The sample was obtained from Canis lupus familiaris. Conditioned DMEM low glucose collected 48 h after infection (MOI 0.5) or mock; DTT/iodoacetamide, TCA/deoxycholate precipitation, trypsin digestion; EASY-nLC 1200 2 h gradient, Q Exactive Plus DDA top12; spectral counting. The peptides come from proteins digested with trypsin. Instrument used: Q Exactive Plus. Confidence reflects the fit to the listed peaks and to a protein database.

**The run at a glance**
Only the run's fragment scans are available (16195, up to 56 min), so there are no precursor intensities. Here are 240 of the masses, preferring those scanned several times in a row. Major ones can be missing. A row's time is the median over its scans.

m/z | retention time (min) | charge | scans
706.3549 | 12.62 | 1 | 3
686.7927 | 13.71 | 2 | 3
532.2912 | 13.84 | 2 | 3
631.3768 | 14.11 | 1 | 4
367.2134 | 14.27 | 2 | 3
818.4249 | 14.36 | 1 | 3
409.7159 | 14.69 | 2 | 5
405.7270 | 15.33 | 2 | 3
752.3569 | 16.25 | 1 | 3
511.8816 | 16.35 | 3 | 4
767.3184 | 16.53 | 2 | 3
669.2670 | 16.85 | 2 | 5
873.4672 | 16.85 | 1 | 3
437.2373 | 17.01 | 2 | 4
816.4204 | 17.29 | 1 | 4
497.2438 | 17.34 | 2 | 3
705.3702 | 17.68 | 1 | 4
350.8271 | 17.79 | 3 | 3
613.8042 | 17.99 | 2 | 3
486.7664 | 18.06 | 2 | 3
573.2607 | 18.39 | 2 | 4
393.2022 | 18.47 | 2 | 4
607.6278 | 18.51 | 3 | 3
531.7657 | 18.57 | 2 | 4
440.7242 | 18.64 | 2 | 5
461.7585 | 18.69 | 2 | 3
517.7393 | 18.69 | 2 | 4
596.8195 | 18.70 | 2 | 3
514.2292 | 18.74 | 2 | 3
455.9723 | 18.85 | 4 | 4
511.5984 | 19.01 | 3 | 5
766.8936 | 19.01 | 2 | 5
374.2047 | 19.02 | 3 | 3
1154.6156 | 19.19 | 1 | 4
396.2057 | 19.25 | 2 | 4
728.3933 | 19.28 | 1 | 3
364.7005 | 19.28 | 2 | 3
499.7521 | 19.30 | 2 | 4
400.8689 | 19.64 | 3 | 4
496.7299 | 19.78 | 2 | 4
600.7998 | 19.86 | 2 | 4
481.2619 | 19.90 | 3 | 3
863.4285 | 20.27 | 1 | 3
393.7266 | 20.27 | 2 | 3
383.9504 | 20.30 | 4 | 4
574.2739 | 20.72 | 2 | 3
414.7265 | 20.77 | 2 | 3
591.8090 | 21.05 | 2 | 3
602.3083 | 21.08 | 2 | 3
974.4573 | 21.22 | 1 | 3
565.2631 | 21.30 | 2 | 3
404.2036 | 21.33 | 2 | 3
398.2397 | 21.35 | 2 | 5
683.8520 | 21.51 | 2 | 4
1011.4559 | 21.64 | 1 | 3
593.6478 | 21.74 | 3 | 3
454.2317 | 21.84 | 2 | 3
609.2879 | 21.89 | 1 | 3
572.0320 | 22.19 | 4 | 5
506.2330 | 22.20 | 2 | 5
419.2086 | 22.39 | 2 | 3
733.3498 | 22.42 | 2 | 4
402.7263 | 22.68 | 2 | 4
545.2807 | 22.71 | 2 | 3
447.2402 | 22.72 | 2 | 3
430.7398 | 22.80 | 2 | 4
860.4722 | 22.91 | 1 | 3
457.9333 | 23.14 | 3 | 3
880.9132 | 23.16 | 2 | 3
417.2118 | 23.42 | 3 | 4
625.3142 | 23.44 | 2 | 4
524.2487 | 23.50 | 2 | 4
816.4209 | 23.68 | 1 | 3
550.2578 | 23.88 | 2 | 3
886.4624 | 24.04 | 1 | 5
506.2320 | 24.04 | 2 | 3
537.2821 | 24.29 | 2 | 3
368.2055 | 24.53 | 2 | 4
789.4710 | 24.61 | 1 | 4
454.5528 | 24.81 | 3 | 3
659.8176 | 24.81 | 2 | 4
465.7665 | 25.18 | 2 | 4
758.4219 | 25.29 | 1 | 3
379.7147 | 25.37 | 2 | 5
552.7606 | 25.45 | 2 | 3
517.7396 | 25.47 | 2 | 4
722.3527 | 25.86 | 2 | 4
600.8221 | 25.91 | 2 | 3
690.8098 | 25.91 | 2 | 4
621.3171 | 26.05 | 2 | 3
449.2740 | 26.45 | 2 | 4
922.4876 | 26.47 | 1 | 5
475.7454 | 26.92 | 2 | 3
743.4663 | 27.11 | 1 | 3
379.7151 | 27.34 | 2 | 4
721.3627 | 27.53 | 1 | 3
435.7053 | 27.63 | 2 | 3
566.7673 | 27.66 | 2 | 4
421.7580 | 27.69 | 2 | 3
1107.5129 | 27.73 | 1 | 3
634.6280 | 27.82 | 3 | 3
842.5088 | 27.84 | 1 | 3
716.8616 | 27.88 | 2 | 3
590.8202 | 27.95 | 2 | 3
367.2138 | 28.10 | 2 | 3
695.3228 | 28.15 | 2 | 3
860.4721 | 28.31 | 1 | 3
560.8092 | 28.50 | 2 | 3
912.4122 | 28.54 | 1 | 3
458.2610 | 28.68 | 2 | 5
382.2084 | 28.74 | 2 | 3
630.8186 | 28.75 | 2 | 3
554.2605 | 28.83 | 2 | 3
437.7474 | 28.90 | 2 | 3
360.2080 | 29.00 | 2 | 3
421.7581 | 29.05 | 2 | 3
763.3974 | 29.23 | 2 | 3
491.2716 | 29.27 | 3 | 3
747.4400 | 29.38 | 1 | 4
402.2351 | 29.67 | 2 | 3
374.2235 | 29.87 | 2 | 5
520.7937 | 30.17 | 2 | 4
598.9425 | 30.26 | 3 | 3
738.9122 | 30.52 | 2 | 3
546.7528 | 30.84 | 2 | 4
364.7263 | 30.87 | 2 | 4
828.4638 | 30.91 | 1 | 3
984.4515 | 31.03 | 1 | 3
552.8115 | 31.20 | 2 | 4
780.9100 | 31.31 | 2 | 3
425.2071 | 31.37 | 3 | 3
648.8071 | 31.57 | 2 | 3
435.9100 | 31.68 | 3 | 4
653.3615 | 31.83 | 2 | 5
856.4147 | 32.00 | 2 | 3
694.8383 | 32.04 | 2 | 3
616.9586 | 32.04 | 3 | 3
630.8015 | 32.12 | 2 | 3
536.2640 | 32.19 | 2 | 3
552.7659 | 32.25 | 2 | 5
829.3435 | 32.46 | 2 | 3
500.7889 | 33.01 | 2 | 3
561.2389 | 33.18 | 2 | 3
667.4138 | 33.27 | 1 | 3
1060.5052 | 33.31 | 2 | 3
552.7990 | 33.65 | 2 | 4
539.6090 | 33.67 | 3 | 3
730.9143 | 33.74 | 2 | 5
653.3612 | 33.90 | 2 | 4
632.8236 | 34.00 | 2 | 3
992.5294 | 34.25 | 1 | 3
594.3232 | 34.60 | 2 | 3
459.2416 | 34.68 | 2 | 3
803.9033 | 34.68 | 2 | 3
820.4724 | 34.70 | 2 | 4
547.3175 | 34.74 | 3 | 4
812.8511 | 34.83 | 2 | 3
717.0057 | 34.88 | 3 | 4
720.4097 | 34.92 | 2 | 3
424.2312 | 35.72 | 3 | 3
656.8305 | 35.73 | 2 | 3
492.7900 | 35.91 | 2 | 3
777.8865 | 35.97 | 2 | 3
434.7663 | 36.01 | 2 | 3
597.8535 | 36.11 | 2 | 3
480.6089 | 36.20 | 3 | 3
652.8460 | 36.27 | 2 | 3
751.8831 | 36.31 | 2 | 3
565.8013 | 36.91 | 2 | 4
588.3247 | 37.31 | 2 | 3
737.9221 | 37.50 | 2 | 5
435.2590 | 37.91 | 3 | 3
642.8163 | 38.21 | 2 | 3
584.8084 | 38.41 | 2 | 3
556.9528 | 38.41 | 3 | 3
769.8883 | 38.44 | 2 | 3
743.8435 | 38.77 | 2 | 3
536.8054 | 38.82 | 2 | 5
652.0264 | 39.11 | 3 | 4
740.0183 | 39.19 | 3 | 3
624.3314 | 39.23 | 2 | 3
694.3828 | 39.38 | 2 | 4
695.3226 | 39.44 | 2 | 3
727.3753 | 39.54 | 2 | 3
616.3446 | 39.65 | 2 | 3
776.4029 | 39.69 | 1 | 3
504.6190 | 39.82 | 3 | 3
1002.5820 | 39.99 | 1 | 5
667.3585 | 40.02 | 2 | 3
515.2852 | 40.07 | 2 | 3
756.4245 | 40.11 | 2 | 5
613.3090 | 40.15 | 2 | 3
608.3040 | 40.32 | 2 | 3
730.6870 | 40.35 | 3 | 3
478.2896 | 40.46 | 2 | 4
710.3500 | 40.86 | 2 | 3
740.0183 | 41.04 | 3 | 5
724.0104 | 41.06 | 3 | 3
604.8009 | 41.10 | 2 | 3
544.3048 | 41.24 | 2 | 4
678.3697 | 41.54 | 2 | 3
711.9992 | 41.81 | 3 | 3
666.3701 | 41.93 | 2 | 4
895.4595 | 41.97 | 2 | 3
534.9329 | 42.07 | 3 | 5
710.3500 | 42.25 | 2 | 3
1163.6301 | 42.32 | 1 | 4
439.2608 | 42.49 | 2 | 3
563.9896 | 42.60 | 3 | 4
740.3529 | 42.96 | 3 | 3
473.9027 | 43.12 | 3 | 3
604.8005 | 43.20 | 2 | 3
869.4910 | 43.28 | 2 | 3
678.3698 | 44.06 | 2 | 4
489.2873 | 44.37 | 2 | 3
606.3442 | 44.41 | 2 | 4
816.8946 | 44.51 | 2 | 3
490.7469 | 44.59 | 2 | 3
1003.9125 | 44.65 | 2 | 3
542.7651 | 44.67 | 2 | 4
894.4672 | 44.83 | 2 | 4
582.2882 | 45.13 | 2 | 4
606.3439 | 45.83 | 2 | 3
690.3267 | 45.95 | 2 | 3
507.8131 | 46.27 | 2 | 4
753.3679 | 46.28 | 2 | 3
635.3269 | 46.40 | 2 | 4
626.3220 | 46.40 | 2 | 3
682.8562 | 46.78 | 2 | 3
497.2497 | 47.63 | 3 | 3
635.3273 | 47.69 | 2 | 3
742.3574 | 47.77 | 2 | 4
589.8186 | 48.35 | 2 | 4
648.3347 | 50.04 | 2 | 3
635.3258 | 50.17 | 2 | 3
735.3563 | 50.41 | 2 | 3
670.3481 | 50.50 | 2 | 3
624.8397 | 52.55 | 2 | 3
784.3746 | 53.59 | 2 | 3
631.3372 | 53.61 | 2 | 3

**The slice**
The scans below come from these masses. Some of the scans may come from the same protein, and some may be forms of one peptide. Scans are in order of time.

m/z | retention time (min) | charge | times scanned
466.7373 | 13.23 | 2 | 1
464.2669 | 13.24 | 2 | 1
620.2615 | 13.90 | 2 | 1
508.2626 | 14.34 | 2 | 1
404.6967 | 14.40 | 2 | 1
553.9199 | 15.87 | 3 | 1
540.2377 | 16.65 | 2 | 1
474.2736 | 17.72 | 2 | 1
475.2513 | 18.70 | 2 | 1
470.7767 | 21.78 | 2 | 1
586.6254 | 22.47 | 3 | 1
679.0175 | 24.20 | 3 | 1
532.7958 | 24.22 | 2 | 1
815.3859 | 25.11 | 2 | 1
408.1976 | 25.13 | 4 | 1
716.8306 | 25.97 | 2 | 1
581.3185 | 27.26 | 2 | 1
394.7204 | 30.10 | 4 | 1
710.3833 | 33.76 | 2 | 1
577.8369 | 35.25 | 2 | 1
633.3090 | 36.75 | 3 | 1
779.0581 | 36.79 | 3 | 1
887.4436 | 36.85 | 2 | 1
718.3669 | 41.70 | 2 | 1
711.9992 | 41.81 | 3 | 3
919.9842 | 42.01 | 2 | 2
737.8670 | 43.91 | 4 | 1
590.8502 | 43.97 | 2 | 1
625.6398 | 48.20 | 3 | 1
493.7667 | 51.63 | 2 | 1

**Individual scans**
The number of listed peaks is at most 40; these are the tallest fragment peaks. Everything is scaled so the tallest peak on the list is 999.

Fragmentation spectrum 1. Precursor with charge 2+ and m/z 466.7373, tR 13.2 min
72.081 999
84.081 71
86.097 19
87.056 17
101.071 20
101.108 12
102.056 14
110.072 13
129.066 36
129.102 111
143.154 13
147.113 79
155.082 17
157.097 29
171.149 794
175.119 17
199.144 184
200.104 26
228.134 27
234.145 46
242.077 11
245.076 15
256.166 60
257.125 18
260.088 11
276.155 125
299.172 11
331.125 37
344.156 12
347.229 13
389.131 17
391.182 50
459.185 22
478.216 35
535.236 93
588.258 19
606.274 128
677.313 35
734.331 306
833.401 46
Candidate peptides:
1. VVGAAGSDEK: 99%
Protein: Prostaglandin reductase 1 (PTGR1, A0A8C0MR59)
Annotated peaks:
72.08	Imm-V
171.15	a2
734.33	y8
199.14	b2
606.27	y6
276.16	y2
129.10	y1-18
535.24	y5
147.11	y1
84.08	Imm-K-17
256.17	b3
391.18	y3
833.40	y9
331.13	int AGSD
129.07	int GA
478.22	y4
677.31	y7
157.10	int VG
228.13	int VGA
200.10	int GAA
101.07	int GA-28
588.26	y6-18
257.13	int GAAG
389.13	int GSDE
245.08	int DE
102.06	Imm-E
101.11	Imm-K
299.17	int VGAA
242.08	int GSD-18
260.09	int GSD

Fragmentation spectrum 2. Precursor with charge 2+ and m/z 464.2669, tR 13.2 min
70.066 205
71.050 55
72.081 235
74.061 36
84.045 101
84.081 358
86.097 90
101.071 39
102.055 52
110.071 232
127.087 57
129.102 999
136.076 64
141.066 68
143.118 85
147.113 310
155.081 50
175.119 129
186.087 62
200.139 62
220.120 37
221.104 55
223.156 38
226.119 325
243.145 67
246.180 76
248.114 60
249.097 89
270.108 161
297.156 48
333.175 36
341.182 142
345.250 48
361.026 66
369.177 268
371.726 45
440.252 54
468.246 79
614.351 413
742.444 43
Candidate peptides:
1. ANKPGDVVK: 99%
Protein: Cytosol aminopeptidase (LAP3, A0A8C0M6L4)
Annotated peaks:
129.10	y1-18
614.35	y6
84.08	Imm-K-17
226.12	b5-17^2
147.11	y1
369.18	int PGDV
72.08	Imm-V
70.07	Imm-P
270.11	int PGD
468.25	int PGDVV
246.18	y2
186.09	b2
297.16	b3-17
345.25	y3
371.73	y7^2
742.44	y7

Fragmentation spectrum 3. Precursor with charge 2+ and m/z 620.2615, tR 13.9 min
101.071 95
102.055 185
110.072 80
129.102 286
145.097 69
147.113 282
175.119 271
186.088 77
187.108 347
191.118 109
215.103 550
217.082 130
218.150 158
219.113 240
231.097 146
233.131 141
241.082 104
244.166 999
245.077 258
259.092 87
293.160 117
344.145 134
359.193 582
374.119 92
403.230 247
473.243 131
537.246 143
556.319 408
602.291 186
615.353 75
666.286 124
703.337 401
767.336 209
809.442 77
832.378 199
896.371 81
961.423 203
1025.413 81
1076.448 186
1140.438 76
Candidate peptides:
1. VDEETENTM[Oxidation]R: 99%
Protein: Collagen alpha-1(XII) chain (COL12A1, A0A8I3NL35)
Annotated peaks:
215.10	b2
703.34	y6-64
187.11	a2
175.12	y1
767.34	y6
961.42	y8-64
832.38	y7-64
602.29	y5-64
1076.45	y9-64
102.06	Imm-E
537.25	y4
344.15	b3
473.24	y4-64
666.29	y5
374.12	int DEE
896.37	y7
1025.41	y8
1140.44	y9

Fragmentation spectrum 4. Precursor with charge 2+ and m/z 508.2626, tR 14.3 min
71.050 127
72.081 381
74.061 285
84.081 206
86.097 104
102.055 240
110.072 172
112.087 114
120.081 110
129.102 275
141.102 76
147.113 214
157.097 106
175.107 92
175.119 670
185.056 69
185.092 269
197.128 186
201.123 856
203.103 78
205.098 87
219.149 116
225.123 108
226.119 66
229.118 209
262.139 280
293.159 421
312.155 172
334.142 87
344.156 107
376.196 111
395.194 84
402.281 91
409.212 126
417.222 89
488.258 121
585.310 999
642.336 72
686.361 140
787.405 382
Candidate peptides:
1. EVTTPANQR: 99%
Protein: Collagen alpha-1(XII) chain (COL12A1, A0A8I3NL35)
Annotated peaks:
585.31	y5
201.12	a2
175.12	y1
293.16	y5^2
787.41	y7
72.08	Imm-V
74.06	Imm-T
185.09	int TT-18
102.06	a1
229.12	b2
312.16	b3-18
686.36	y6
488.26	y4
112.09	Imm-R-17
175.11	int TT-28
417.22	y3
203.10	int TT

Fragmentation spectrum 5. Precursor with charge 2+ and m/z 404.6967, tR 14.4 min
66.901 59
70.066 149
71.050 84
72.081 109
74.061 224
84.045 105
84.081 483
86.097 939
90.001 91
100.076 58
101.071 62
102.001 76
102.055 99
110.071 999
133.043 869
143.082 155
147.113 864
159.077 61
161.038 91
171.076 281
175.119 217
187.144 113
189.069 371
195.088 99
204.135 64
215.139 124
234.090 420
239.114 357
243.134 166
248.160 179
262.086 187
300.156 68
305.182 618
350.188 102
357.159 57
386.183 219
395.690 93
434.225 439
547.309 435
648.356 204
Candidate peptides:
1. C[Carbamidomethyl]TLEGTK: 99%
Protein: SPARC (SPARC, A0A8I3MWF4)
Annotated peaks:
86.10	Imm-L/I
133.04	a1
147.11	y1
305.18	y3
84.08	Imm-K-17
434.23	y4
547.31	y5
234.09	a2
74.06	Imm-T
648.36	y6
262.09	b2
248.16	y2
243.13	int LE
215.14	int TL
187.14	int TL-28
84.05	Imm-E-18
102.06	Imm-E
395.69	precursor-18^2
300.16	int LEG
159.08	int GT
357.16	b3-18

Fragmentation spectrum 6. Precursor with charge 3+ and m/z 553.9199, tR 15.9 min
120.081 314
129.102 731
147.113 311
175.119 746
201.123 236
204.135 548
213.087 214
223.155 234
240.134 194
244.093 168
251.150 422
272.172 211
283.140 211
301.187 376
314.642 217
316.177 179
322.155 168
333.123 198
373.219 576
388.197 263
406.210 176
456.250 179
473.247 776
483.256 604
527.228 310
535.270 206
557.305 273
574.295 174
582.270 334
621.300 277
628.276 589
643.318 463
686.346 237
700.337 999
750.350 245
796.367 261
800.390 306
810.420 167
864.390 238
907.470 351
Candidate peptides:
1. HLM[Oxidation]ETPANEM[Oxidation]TPTR: 99%
Protein: Cytosol aminopeptidase (LAP3, A0A8C0M6L4)
Annotated peaks:
175.12	y1
628.28	b5
373.22	y3
251.15	b2
527.23	b4
800.39	y7-64
621.30	y5
557.31	y5-64
796.37	b7
750.35	y6
864.39	y7
686.35	y6-64
223.16	a2
314.64	b5^2
283.14	int PAN

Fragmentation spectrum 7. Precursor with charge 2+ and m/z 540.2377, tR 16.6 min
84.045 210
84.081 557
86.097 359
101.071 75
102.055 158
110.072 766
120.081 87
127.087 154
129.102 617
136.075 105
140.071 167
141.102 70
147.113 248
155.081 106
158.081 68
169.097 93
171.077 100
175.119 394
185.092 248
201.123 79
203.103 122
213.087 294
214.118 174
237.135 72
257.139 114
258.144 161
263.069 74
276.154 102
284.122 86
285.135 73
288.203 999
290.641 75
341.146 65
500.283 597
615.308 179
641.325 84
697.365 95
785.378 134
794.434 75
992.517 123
Candidate peptides:
1. ETSM[Oxidation]DPDLR: 99%
Protein: Sepiapterin reductase (SPR, A0A8C0SXV3)
Annotated peaks:
288.20	y2
500.28	y4
175.12	y1
86.10	Imm-L/I
213.09	b2-18
84.05	Imm-E-18
615.31	y5
102.06	a1
785.38	y7-64
203.10	a2

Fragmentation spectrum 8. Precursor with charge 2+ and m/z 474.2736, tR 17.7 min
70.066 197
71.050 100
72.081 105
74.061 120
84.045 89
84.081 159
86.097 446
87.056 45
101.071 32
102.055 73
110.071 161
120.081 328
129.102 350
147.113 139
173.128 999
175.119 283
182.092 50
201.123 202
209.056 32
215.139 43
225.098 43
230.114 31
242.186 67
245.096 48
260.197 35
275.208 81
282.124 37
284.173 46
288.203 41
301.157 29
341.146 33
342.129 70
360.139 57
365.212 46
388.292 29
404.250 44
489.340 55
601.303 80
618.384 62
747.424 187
Candidate peptides:
1. SLEETLKK: 99%
Protein: Prostaglandin reductase 1 (PTGR1, A0A8C0MR59)
Annotated peaks:
173.13	a2
86.10	Imm-L/I
129.10	y1-18
201.12	b2
747.42	y6
84.08	Imm-K-17
147.11	y1
74.06	Imm-T
84.05	Imm-E-18
275.21	y2
102.06	Imm-E
342.13	int EET-18
242.19	int LK
618.38	y5
360.14	int EET
489.34	y4
365.21	y6-18^2
215.14	int TL
388.29	y3

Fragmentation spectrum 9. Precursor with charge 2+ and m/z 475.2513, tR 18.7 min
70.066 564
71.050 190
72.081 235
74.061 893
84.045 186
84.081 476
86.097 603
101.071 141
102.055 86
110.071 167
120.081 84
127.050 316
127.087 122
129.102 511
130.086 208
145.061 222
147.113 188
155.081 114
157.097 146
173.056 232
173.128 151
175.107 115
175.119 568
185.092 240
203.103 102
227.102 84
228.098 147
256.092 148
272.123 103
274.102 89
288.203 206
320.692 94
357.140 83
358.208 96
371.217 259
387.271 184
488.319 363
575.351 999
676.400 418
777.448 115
Candidate peptides:
1. GDTTSTVLR: 99%
Protein: Collagen alpha-1(XII) chain (COL12A1, A0A8I3NL35)
Annotated peaks:
575.35	y5
74.06	Imm-T
86.10	Imm-L/I
175.12	y1
676.40	y6
488.32	y4
185.09	int TT-18
72.08	Imm-V
173.06	b2
145.06	a2
288.20	y2
387.27	y3
256.09	b3-18
777.45	y7
175.11	int TT-28
203.10	int TT
274.10	b3
357.14	b4-18

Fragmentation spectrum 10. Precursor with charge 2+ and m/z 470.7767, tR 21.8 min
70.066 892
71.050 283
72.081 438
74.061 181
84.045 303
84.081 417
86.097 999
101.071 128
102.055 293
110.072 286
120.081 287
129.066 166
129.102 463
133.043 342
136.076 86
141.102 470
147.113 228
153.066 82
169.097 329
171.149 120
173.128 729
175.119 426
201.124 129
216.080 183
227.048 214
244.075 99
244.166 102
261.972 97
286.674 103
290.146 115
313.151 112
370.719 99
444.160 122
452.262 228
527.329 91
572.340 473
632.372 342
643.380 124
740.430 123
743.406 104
Candidate peptides:
1. TVPAPTNLK: 99%
Protein: Collagen alpha-1(XII) chain (COL12A1, A0A8I3NL35)
Annotated peaks:
86.10	Imm-L/I
70.07	Imm-P
173.13	a2
572.34	y5
141.10	int PA-28
129.10	y1-18
72.08	Imm-V
84.08	Imm-K-17
169.10	int PA
147.11	y1
74.06	a1
201.12	b2
643.38	y6
740.43	y7
313.15	int PTN
286.67	y5^2
370.72	y7^2

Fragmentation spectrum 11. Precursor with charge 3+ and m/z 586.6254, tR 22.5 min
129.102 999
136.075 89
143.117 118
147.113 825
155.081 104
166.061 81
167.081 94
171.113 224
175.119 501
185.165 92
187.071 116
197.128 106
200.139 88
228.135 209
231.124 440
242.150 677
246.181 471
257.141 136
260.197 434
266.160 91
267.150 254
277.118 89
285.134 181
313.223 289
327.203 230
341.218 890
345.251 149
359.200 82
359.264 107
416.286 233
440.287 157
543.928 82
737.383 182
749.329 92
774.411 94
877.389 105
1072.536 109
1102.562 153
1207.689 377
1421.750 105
Candidate peptides:
1. KHFEGSPTHSNFELK: 90%
Protein: Prostaglandin reductase 1 (PTGR1, A0A8C0MR59)
Annotated peaks:
129.10	y1-18
147.11	y1
260.20	y2
737.38	y6
1072.54	y9
266.16	b2
543.93	y14^3

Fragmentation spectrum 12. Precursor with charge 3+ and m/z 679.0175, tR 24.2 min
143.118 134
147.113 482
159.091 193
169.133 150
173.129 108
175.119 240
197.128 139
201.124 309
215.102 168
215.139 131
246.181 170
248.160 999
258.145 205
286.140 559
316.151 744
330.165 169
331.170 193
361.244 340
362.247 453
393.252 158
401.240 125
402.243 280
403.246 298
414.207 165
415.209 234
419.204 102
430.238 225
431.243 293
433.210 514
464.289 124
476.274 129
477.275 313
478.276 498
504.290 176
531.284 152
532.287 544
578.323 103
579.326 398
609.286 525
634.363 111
Candidate peptides:
1. KPVVSAQLHGGGDQEAWQK: 60%
Protein: Cytosol aminopeptidase (LAP3, A0A8C0M6L4), if the peptide is right
Annotated peaks:
532.29	y4
147.11	y1
403.25	b8-18^2
258.15	y2-17
159.09	Imm-W
331.17	y5^2

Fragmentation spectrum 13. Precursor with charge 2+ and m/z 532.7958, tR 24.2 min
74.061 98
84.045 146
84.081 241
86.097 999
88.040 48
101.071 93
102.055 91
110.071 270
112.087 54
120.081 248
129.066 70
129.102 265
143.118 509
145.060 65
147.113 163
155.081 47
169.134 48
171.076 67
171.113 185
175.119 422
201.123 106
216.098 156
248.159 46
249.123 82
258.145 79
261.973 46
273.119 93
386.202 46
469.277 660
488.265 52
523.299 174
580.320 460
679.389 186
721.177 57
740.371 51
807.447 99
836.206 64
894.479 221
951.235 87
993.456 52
Candidate peptides:
1. GISGAVGPPGPR: 99%
Protein: Collagen alpha-1(XII) chain (COL12A1, A0A8I3NL35)
Annotated peaks:
86.10	Imm-L/I
143.12	a2
580.32	y6
175.12	y1
894.48	y10
679.39	y7
171.11	b2
523.30	y5
216.10	int SGA
201.12	int IS
807.45	y9
101.07	int GA-28
258.15	b3
129.07	int GA
145.06	int SG
112.09	Imm-R-17
155.08	int GP
386.20	b5

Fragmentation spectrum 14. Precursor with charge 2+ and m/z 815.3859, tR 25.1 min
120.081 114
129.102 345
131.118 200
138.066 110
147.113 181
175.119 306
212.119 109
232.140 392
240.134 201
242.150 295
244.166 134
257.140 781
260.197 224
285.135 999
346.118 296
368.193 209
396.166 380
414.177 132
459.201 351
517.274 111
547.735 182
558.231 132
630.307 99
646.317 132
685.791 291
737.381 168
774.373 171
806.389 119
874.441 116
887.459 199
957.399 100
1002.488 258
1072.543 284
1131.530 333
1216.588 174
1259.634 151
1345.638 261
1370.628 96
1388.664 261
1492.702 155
Against scan 11, this peptide measures about 128.10 Da lighter. Shared peaks include scan 11's y1, y2, y6 and y9.
Candidate peptides:
1. HFEGSPTHSNFELK: 99%
Protein: Prostaglandin reductase 1 (PTGR1, A0A8C0MR59)
Annotated peaks:
285.14	b2
257.14	a2
396.17	b3-18
129.10	y1-18
685.79	b12^2
1072.54	y9
1345.64	y12
260.20	y2
547.74	b10^2
147.11	y1
1216.59	y11
737.38	y6
1492.70	y13
414.18	b3
558.23	b5
874.44	y7
120.08	Imm-F
Further peaks fit a co-eluting peptide: LQEKEDLQELNDR/2 at m/z 815.41, with y1 175.12, b2 242.15, y4 517.27, y5 646.32, y6 774.37, y7 887.46, y8 1002.49, y9 1131.53, y11 1388.66

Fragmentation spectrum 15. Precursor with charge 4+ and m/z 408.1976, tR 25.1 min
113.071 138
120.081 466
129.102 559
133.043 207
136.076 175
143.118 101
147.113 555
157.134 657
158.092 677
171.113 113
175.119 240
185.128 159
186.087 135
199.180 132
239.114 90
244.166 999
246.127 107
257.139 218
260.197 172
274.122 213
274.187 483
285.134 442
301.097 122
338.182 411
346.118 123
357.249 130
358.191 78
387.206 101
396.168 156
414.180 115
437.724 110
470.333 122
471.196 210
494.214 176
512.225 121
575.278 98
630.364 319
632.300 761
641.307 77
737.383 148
The same neutral mass as scan 14, at another charge and at about the same time. Shared peaks include that scan's b2, b3, y1, y2 and y6.
Candidate peptides:
1. HFEGSPTHSNFELK: 99%
Protein: Prostaglandin reductase 1 (PTGR1, A0A8C0MR59)
Annotated peaks:
129.10	y1-18
147.11	y1
120.08	Imm-F
285.13	b2
257.14	a2
471.20	b4
260.20	y2
396.17	b3-18
737.38	y6
414.18	b3
437.72	y7^2

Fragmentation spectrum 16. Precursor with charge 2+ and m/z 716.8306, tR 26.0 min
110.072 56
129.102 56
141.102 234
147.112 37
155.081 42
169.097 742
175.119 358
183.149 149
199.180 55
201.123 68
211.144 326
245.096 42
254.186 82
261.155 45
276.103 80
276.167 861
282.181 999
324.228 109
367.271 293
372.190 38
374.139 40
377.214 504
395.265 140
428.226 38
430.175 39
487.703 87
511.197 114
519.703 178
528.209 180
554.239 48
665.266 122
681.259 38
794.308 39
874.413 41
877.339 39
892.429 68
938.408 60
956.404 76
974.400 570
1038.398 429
Candidate peptides:
1. APLIPM[Oxidation]EHC[Trioxidation]TTR: 85%
2. APLIP[Oxidation]MEHC[Trioxidation]TTR: 5%
Localization is not certain.
Protein: SPARC (SPARC, A0A8I3MWF4)
Annotated peaks (top candidate):
282.18	b3
276.17	y2
169.10	b2
974.40	y8-64
377.21	y3
1038.40	y8
175.12	y1
211.14	int PL
367.27	a4
141.10	a2
528.21	y4
519.70	y8^2
183.15	int PL-28
395.27	b4
665.27	y5
511.20	int PM[Oxidation]EH
324.23	int PLI
487.70	y8-64^2
254.19	a3
110.07	Imm-H
245.10	int PM[Oxidation]
374.14	int PM[Oxidation]E
794.31	y6

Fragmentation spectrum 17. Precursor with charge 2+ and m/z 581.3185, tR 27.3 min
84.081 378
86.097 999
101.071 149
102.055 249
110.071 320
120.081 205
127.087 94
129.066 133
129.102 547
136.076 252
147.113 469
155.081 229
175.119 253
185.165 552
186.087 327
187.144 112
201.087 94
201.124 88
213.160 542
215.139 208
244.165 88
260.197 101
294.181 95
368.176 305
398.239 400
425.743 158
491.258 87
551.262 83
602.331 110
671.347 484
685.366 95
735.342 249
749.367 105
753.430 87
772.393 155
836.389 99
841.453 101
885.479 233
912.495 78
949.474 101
Candidate peptides:
1. VLLTPM[Oxidation]TAGSR: 99%
Protein: Collagen alpha-1(XII) chain (COL12A1, A0A8I3NL35)
Annotated peaks:
86.10	Imm-L/I
185.17	a2
213.16	b2
671.35	y7-64
368.18	y7^2
175.12	y1
735.34	y7
885.48	y9-64
772.39	y8-64
949.47	y9
836.39	y8
491.26	y5

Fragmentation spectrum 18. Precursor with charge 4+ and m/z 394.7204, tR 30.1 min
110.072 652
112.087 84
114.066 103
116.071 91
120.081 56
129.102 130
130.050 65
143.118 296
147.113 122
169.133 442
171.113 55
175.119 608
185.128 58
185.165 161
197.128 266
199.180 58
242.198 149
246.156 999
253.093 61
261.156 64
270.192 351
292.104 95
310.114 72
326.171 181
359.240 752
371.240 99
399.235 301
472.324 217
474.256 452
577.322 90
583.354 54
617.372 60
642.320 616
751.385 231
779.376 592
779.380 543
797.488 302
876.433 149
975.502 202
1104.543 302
Candidate peptides:
1. RLEAGDHPVELLAR: 99%
Protein: SPARC (SPARC, A0A8I3MWF4)
Annotated peaks:
246.16	y2
359.24	y3
110.07	Imm-H
642.32	b6
175.12	y1
779.38	b7
169.13	int PV-28
270.19	b2
797.49	y7
1104.54	b10
399.24	b3
197.13	int PV
751.39	a7
472.32	y4
975.50	b9
326.17	int PVE
242.20	a2
876.43	b8
371.24	a3
112.09	Imm-R-17
310.11	int GDH
253.09	int DH
185.13	int LA
583.35	y5-18

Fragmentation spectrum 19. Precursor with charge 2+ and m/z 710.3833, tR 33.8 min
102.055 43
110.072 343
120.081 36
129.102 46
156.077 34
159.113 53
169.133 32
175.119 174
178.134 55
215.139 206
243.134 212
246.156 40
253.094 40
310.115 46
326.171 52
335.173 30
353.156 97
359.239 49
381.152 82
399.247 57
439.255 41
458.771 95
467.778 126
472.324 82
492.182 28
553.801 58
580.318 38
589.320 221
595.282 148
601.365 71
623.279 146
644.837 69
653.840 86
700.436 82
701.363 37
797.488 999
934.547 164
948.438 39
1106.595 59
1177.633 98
Against scan 18, the neutral mass is about 156.10 Da lighter. The peaks in common include that scan's y1, y2, y3, y4 and y7. Moved by the same mass: that scan's b3 to 243.13 (b2 here), b7 to 623.28 (b6 here), b10 to 948.44 (b9 here).
Candidate peptides:
1. LEAGDHPVELLAR: 99%
Protein: SPARC (SPARC, A0A8I3MWF4)
Annotated peaks:
797.49	y7
110.07	Imm-H
589.32	y11^2
243.13	b2
215.14	a2
175.12	y1
934.55	y8
595.28	a6
623.28	b6
467.78	y8^2
1177.63	y11
458.77	y8-18^2
653.84	y12^2
700.44	y6
381.15	int AGDH
472.32	y4
601.37	y5
644.84	y12-18^2
1106.60	y10
553.80	y10^2
399.25	y7^2
326.17	int PVE
359.24	y3
310.12	int GDH
102.06	Imm-E
439.26	int PVEL
246.16	y2
253.09	int DH
948.44	b9
580.32	y11-18^2

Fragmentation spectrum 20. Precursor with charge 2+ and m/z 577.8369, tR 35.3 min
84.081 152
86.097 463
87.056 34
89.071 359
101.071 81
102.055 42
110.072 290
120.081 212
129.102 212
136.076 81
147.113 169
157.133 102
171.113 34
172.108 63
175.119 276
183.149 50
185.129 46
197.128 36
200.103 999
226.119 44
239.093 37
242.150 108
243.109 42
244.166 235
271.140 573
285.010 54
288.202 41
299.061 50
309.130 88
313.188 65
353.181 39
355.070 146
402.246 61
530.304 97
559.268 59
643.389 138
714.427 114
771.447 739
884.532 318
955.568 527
Candidate peptides:
1. AQALGALQNIR: 99%
Protein: Collagen alpha-1(XII) chain (COL12A1, A0A8I3NL35)
Annotated peaks:
200.10	b2
771.45	y7
271.14	b3
955.57	y9
86.10	Imm-L/I
884.53	y8
175.12	y1
643.39	y5
714.43	y6
242.15	int LQ
157.13	int AL-28
530.30	y4
101.07	Imm-Q
313.19	int QAL
172.11	a2
402.25	y3
185.13	int AL
243.11	int QN
288.20	y2
87.06	Imm-N
171.11	int LG

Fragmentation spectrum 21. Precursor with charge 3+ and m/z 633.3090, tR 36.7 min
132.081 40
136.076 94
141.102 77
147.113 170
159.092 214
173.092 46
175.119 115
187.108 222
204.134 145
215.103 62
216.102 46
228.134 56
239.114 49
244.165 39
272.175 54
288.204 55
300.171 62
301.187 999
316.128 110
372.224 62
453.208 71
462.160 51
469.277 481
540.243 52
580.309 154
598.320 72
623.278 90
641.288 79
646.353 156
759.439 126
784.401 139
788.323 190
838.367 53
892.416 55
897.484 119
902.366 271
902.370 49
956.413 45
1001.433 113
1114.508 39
Candidate peptides:
1. DVTHSTM[Oxidation]NVLWEPAPGK: 99%
Protein: Collagen alpha-1(XII) chain (COL12A1, A0A8I3NL35)
Annotated peaks:
301.19	y3
469.28	y5
902.37	b8
187.11	a2
159.09	Imm-W
788.32	b7
147.11	y1
580.31	y6-18
204.13	y2
784.40	y7
897.48	y8
1001.43	b9
316.13	int WE
623.28	b6-18
641.29	b6
598.32	y6
453.21	b4
300.17	int LW
372.22	y4
215.10	b2
272.18	int LW-28
838.37	b8-64
540.24	b5
239.11	int TH

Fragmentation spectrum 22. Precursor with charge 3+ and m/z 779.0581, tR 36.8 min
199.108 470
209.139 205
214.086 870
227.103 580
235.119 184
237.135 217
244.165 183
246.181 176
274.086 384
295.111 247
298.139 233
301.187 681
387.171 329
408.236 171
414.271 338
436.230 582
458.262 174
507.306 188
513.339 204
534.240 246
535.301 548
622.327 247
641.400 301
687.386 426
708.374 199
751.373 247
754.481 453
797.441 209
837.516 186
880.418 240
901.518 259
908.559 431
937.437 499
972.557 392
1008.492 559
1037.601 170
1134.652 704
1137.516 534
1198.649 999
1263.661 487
Candidate peptides:
1. AQVHVSEEGAEPEAM[Oxidation]LQVLGPK: 99%
Protein: Gelsolin (GSN, A0A8I3P0N3)
Annotated peaks:
1198.65	y11
1134.65	y11-64
301.19	y3
436.23	b4
227.10	int EP
535.30	b5
1137.52	b11
937.44	b9
199.11	int EP-28
754.48	y7
908.56	y9-64
972.56	y9
414.27	y4
641.40	y6
901.52	y8
622.33	b6
751.37	b7
880.42	b8
298.14	int AEP
237.14	int VH
209.14	int VH-28
513.34	y5
507.31	a5
837.52	y8-64
244.17	y2
408.24	a4
1037.60	y10-64

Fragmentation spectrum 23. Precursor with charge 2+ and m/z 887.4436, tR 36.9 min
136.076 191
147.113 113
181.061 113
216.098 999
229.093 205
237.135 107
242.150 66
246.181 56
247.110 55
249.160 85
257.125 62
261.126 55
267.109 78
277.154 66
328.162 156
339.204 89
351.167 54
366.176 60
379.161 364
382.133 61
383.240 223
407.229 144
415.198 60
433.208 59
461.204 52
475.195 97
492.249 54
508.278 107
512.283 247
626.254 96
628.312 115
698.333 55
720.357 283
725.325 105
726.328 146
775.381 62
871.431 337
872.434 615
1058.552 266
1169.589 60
Candidate peptides:
1. NNVM[Oxidation]LQPLQPDTPYK: 99%
Protein: Collagen alpha-1(XII) chain (COL12A1, A0A8I3NL35)
Annotated peaks:
720.36	y6
1058.55	y9
229.09	b2
136.08	Imm-Y
328.16	b3
407.23	y3
147.11	y1
508.28	y4
475.20	b4
339.20	int LQP
1169.59	y10-17
698.33	b6-18

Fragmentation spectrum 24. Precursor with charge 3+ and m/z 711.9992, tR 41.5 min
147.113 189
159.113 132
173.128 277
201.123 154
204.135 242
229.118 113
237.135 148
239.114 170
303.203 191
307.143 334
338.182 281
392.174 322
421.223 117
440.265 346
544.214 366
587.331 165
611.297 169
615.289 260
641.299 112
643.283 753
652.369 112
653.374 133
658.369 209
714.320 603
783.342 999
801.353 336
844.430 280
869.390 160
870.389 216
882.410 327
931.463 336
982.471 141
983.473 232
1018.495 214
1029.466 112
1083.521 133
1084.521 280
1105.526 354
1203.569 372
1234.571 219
Candidate peptides: none found

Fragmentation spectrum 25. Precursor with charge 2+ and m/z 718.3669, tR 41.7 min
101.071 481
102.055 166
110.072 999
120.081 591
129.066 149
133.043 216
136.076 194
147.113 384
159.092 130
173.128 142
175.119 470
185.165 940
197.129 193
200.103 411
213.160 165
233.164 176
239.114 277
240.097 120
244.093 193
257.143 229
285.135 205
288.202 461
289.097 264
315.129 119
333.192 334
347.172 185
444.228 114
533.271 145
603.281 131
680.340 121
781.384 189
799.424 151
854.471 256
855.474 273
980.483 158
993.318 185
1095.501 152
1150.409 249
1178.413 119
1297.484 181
Candidate peptides:
1. VIQDAQTFAEWK: 99%
Protein: Alpha-galactosidase (NAGA, A0A8C0PJN6)
Annotated peaks:
185.17	a2
120.08	Imm-F
101.07	Imm-Q
147.11	y1
333.19	y2
781.38	y6
102.06	Imm-E
213.16	b2
980.48	y8
1095.50	y9
533.27	y4
603.28	y10-18^2
159.09	Imm-W
680.34	y5
315.13	int QDA
444.23	y3-18

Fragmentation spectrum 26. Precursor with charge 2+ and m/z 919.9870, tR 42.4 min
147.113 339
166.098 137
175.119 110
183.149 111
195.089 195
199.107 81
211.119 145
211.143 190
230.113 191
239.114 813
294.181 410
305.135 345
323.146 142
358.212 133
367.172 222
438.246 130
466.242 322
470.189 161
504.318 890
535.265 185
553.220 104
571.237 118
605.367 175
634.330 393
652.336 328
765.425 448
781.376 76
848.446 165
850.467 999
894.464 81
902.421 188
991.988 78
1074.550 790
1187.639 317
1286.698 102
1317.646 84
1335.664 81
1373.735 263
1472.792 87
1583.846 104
Candidate peptides:
1. HTQVSVLPEGGETPLFK: 99%
Protein: Gelsolin (GSN, A0A8I3P0N3)
Annotated peaks:
504.32	y4
239.11	b2
1074.55	y10
765.43	b7
294.18	y2
634.33	b6-18
147.11	y1
652.34	b6
466.24	b4
1187.64	y11
1373.74	y13
367.17	b3
230.11	int TQ
211.14	int LP
535.27	b5-18
605.37	y5
848.45	y8
470.19	int PEGGE
211.12	a2
358.21	int PLF
438.25	a4
571.24	int PEGGET
183.15	int LP-28
1583.85	y15-17
1286.70	y12
1472.79	y14
1317.65	b13-18
1335.66	b13
199.11	int TP

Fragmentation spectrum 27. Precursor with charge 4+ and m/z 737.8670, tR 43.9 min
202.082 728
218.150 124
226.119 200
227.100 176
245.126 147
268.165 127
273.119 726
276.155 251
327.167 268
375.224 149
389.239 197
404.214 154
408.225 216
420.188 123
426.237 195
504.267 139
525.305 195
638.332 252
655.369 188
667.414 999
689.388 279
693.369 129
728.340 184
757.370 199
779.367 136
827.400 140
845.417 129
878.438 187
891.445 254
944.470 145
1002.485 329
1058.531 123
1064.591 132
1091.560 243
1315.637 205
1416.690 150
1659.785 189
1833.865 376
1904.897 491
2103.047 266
Candidate peptides:
1. NSAFPAGTVVVASSGWTSHSISDGKDLEK as its M+1 isotope: 99%
Protein: Prostaglandin reductase 1 (PTGR1, A0A8C0MR59)
Annotated peaks:
202.08	b2
273.12	b3
1904.90	y18
1833.87	y17
1002.49	y19^2
689.39	y6
327.17	int PAGT
2103.05	y20
891.45	y8
276.16	y2
1091.56	y10
1315.64	y12
226.12	int PAG
389.24	y3
426.24	int PAGTV
525.31	int PAGTVV
1659.79	y15
728.34	b8-18
1416.69	y13
245.13	a3
827.40	b9-18
504.27	y4
845.42	b9
420.19	b4

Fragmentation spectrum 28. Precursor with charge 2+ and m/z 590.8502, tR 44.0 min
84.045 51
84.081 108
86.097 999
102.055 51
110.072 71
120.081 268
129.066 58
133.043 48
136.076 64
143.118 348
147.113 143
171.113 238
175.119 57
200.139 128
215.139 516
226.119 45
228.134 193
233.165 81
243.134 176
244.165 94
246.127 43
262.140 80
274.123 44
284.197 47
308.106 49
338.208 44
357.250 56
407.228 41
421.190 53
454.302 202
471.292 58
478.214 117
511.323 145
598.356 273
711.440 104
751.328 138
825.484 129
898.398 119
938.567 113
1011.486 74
Candidate peptides:
1. EILNISGPPLK: 99%
Protein: Cytosol aminopeptidase (LAP3, A0A8C0M6L4)
Annotated peaks:
86.10	Imm-L/I
215.14	a2
598.36	y6
454.30	y4
228.13	int LN
243.13	b2
511.32	y5
147.11	y1
825.48	y8
200.14	int LN-28
938.57	y9
84.08	Imm-K-17
711.44	y7
357.25	y3
84.05	Imm-E-18
102.06	a1
338.21	b3-18

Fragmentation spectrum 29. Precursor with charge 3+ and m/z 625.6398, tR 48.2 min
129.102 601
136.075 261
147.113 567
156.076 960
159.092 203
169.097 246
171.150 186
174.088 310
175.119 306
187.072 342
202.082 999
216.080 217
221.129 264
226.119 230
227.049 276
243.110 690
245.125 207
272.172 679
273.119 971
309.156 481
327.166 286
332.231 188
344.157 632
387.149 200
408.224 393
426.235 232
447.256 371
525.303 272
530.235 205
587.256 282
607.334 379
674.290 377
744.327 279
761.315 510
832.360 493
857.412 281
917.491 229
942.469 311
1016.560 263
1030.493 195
Candidate peptides:
1. NSAFPAGTVVVASSGWTSH: 99%
Protein: Prostaglandin reductase 1 (PTGR1, A0A8C0MR59)
Annotated peaks:
202.08	b2
273.12	b3
156.08	y1
243.11	y2
344.16	y3
761.32	y7
832.36	y8
674.29	y6
174.09	a2
327.17	int PAGT
587.26	y5
525.30	int PAGTVV
169.10	int PA
426.24	int PAGTV
226.12	int PAG
245.13	a3
530.24	y4
159.09	Imm-W
1030.49	y10

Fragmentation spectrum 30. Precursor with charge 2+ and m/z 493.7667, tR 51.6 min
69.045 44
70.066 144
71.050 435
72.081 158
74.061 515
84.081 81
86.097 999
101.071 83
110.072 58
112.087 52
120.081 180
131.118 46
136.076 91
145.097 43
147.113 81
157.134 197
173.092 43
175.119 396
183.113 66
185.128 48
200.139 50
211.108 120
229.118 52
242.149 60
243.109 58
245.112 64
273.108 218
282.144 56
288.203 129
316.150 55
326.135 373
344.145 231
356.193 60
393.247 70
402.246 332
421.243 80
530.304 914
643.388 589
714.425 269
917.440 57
Candidate peptides:
1. VEDLLNQR: 40%
Protein: Protein FAM184A/B N-terminal domain-containing protein (A0A8C0Q1A3), if the peptide is right
Annotated peaks:
86.10	Imm-L/I
530.30	y4
643.39	y5
175.12	y1
326.14	b3-18
344.15	b3
72.08	Imm-V
211.11	b2-18
101.07	Imm-Q
356.19	int LNQ
243.11	int NQ
316.15	a3
229.12	b2
112.09	Imm-R-17

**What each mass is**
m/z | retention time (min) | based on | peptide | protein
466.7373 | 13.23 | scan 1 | VVGAAGSDEK | PTGR1
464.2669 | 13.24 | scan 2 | ANKPGDVVK | LAP3
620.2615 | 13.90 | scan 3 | VDEETENTM[Oxidation]R | COL12A1
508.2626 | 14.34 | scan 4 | EVTTPANQR | COL12A1
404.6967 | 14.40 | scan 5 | C[Carbamidomethyl]TLEGTK | SPARC
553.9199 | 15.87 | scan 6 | HLM[Oxidation]ETPANEM[Oxidation]TPTR | LAP3
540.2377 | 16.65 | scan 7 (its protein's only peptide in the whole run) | ETSM[Oxidation]DPDLR | SPR (rests on one peptide)
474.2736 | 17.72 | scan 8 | SLEETLKK | PTGR1
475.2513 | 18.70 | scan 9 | GDTTSTVLR | COL12A1
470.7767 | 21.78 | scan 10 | TVPAPTNLK | COL12A1
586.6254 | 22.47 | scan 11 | KHFEGSPTHSNFELK | PTGR1
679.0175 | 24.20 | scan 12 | KPVVSAQLHGGGDQEAWQK (uncertain) | LAP3, if the peptide is right
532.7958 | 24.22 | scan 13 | GISGAVGPPGPR | COL12A1
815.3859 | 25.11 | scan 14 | HFEGSPTHSNFELK | PTGR1
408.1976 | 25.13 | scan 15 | HFEGSPTHSNFELK | PTGR1
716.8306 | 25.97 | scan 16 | APLIPM[Oxidation]EHC[Trioxidation]TTR (site uncertain) | SPARC
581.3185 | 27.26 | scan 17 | VLLTPM[Oxidation]TAGSR | COL12A1
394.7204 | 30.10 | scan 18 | RLEAGDHPVELLAR | SPARC
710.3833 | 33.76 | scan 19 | LEAGDHPVELLAR | SPARC
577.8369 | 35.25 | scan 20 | AQALGALQNIR | COL12A1
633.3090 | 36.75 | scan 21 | DVTHSTM[Oxidation]NVLWEPAPGK | COL12A1
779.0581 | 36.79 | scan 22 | AQVHVSEEGAEPEAM[Oxidation]LQVLGPK | GSN
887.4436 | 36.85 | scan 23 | NNVM[Oxidation]LQPLQPDTPYK | COL12A1
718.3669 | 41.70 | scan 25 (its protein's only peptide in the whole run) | VIQDAQTFAEWK | NAGA (rests on one peptide)
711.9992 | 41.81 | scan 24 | unknown | -
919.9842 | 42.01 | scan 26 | HTQVSVLPEGGETPLFK | GSN
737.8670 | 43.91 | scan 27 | NSAFPAGTVVVASSGWTSHSISDGKDLEK as its M+1 isotope | PTGR1
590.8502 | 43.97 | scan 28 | EILNISGPPLK | LAP3
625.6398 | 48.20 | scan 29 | NSAFPAGTVVVASSGWTSH | PTGR1
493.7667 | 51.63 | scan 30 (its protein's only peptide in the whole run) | VEDLLNQR (only a guess) | Protein FAM184A/B N-terminal domain-containing protein (A0A8C0Q1A3), if the peptide is right (rests on one peptide)

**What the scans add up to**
- Scans 1, 8, 11, 14, 15, 27 and 29: 6 peptides of Prostaglandin reductase 1 (PTGR1, A0A8C0MR59). These scans cover residues 11-25, 76-104, 169-178 and 198-205 of its 329 residues.
- Scans 2, 6 and 28: 3 peptides of Cytosol aminopeptidase (LAP3, A0A8C0M6L4). These scans cover residues 69-79, 201-214 and 343-351 of its 519 residues. Scan 12 may belong here too.
- Scans 3, 4, 9, 10, 13, 17, 20, 21 and 23: 9 peptides of Collagen alpha-1(XII) chain (COL12A1, A0A8I3NL35). These scans cover residues 366-376, 767-775, 863-871, 1004-1013, 1577-1593, 1655-1663, 2079-2093, 2386-2396 and 2769-2780 of its 3064 residues.
- Scans 5, 16, 18 and 19: 4 peptides of SPARC (SPARC, A0A8I3MWF4). These scans cover residues 149-155, 224-237 and 276-287 of its 322 residues.
- Scans 22 and 26: 2 peptides of Gelsolin (GSN, A0A8I3P0N3). These scans cover residues 345-366 and 463-479 of its 871 residues.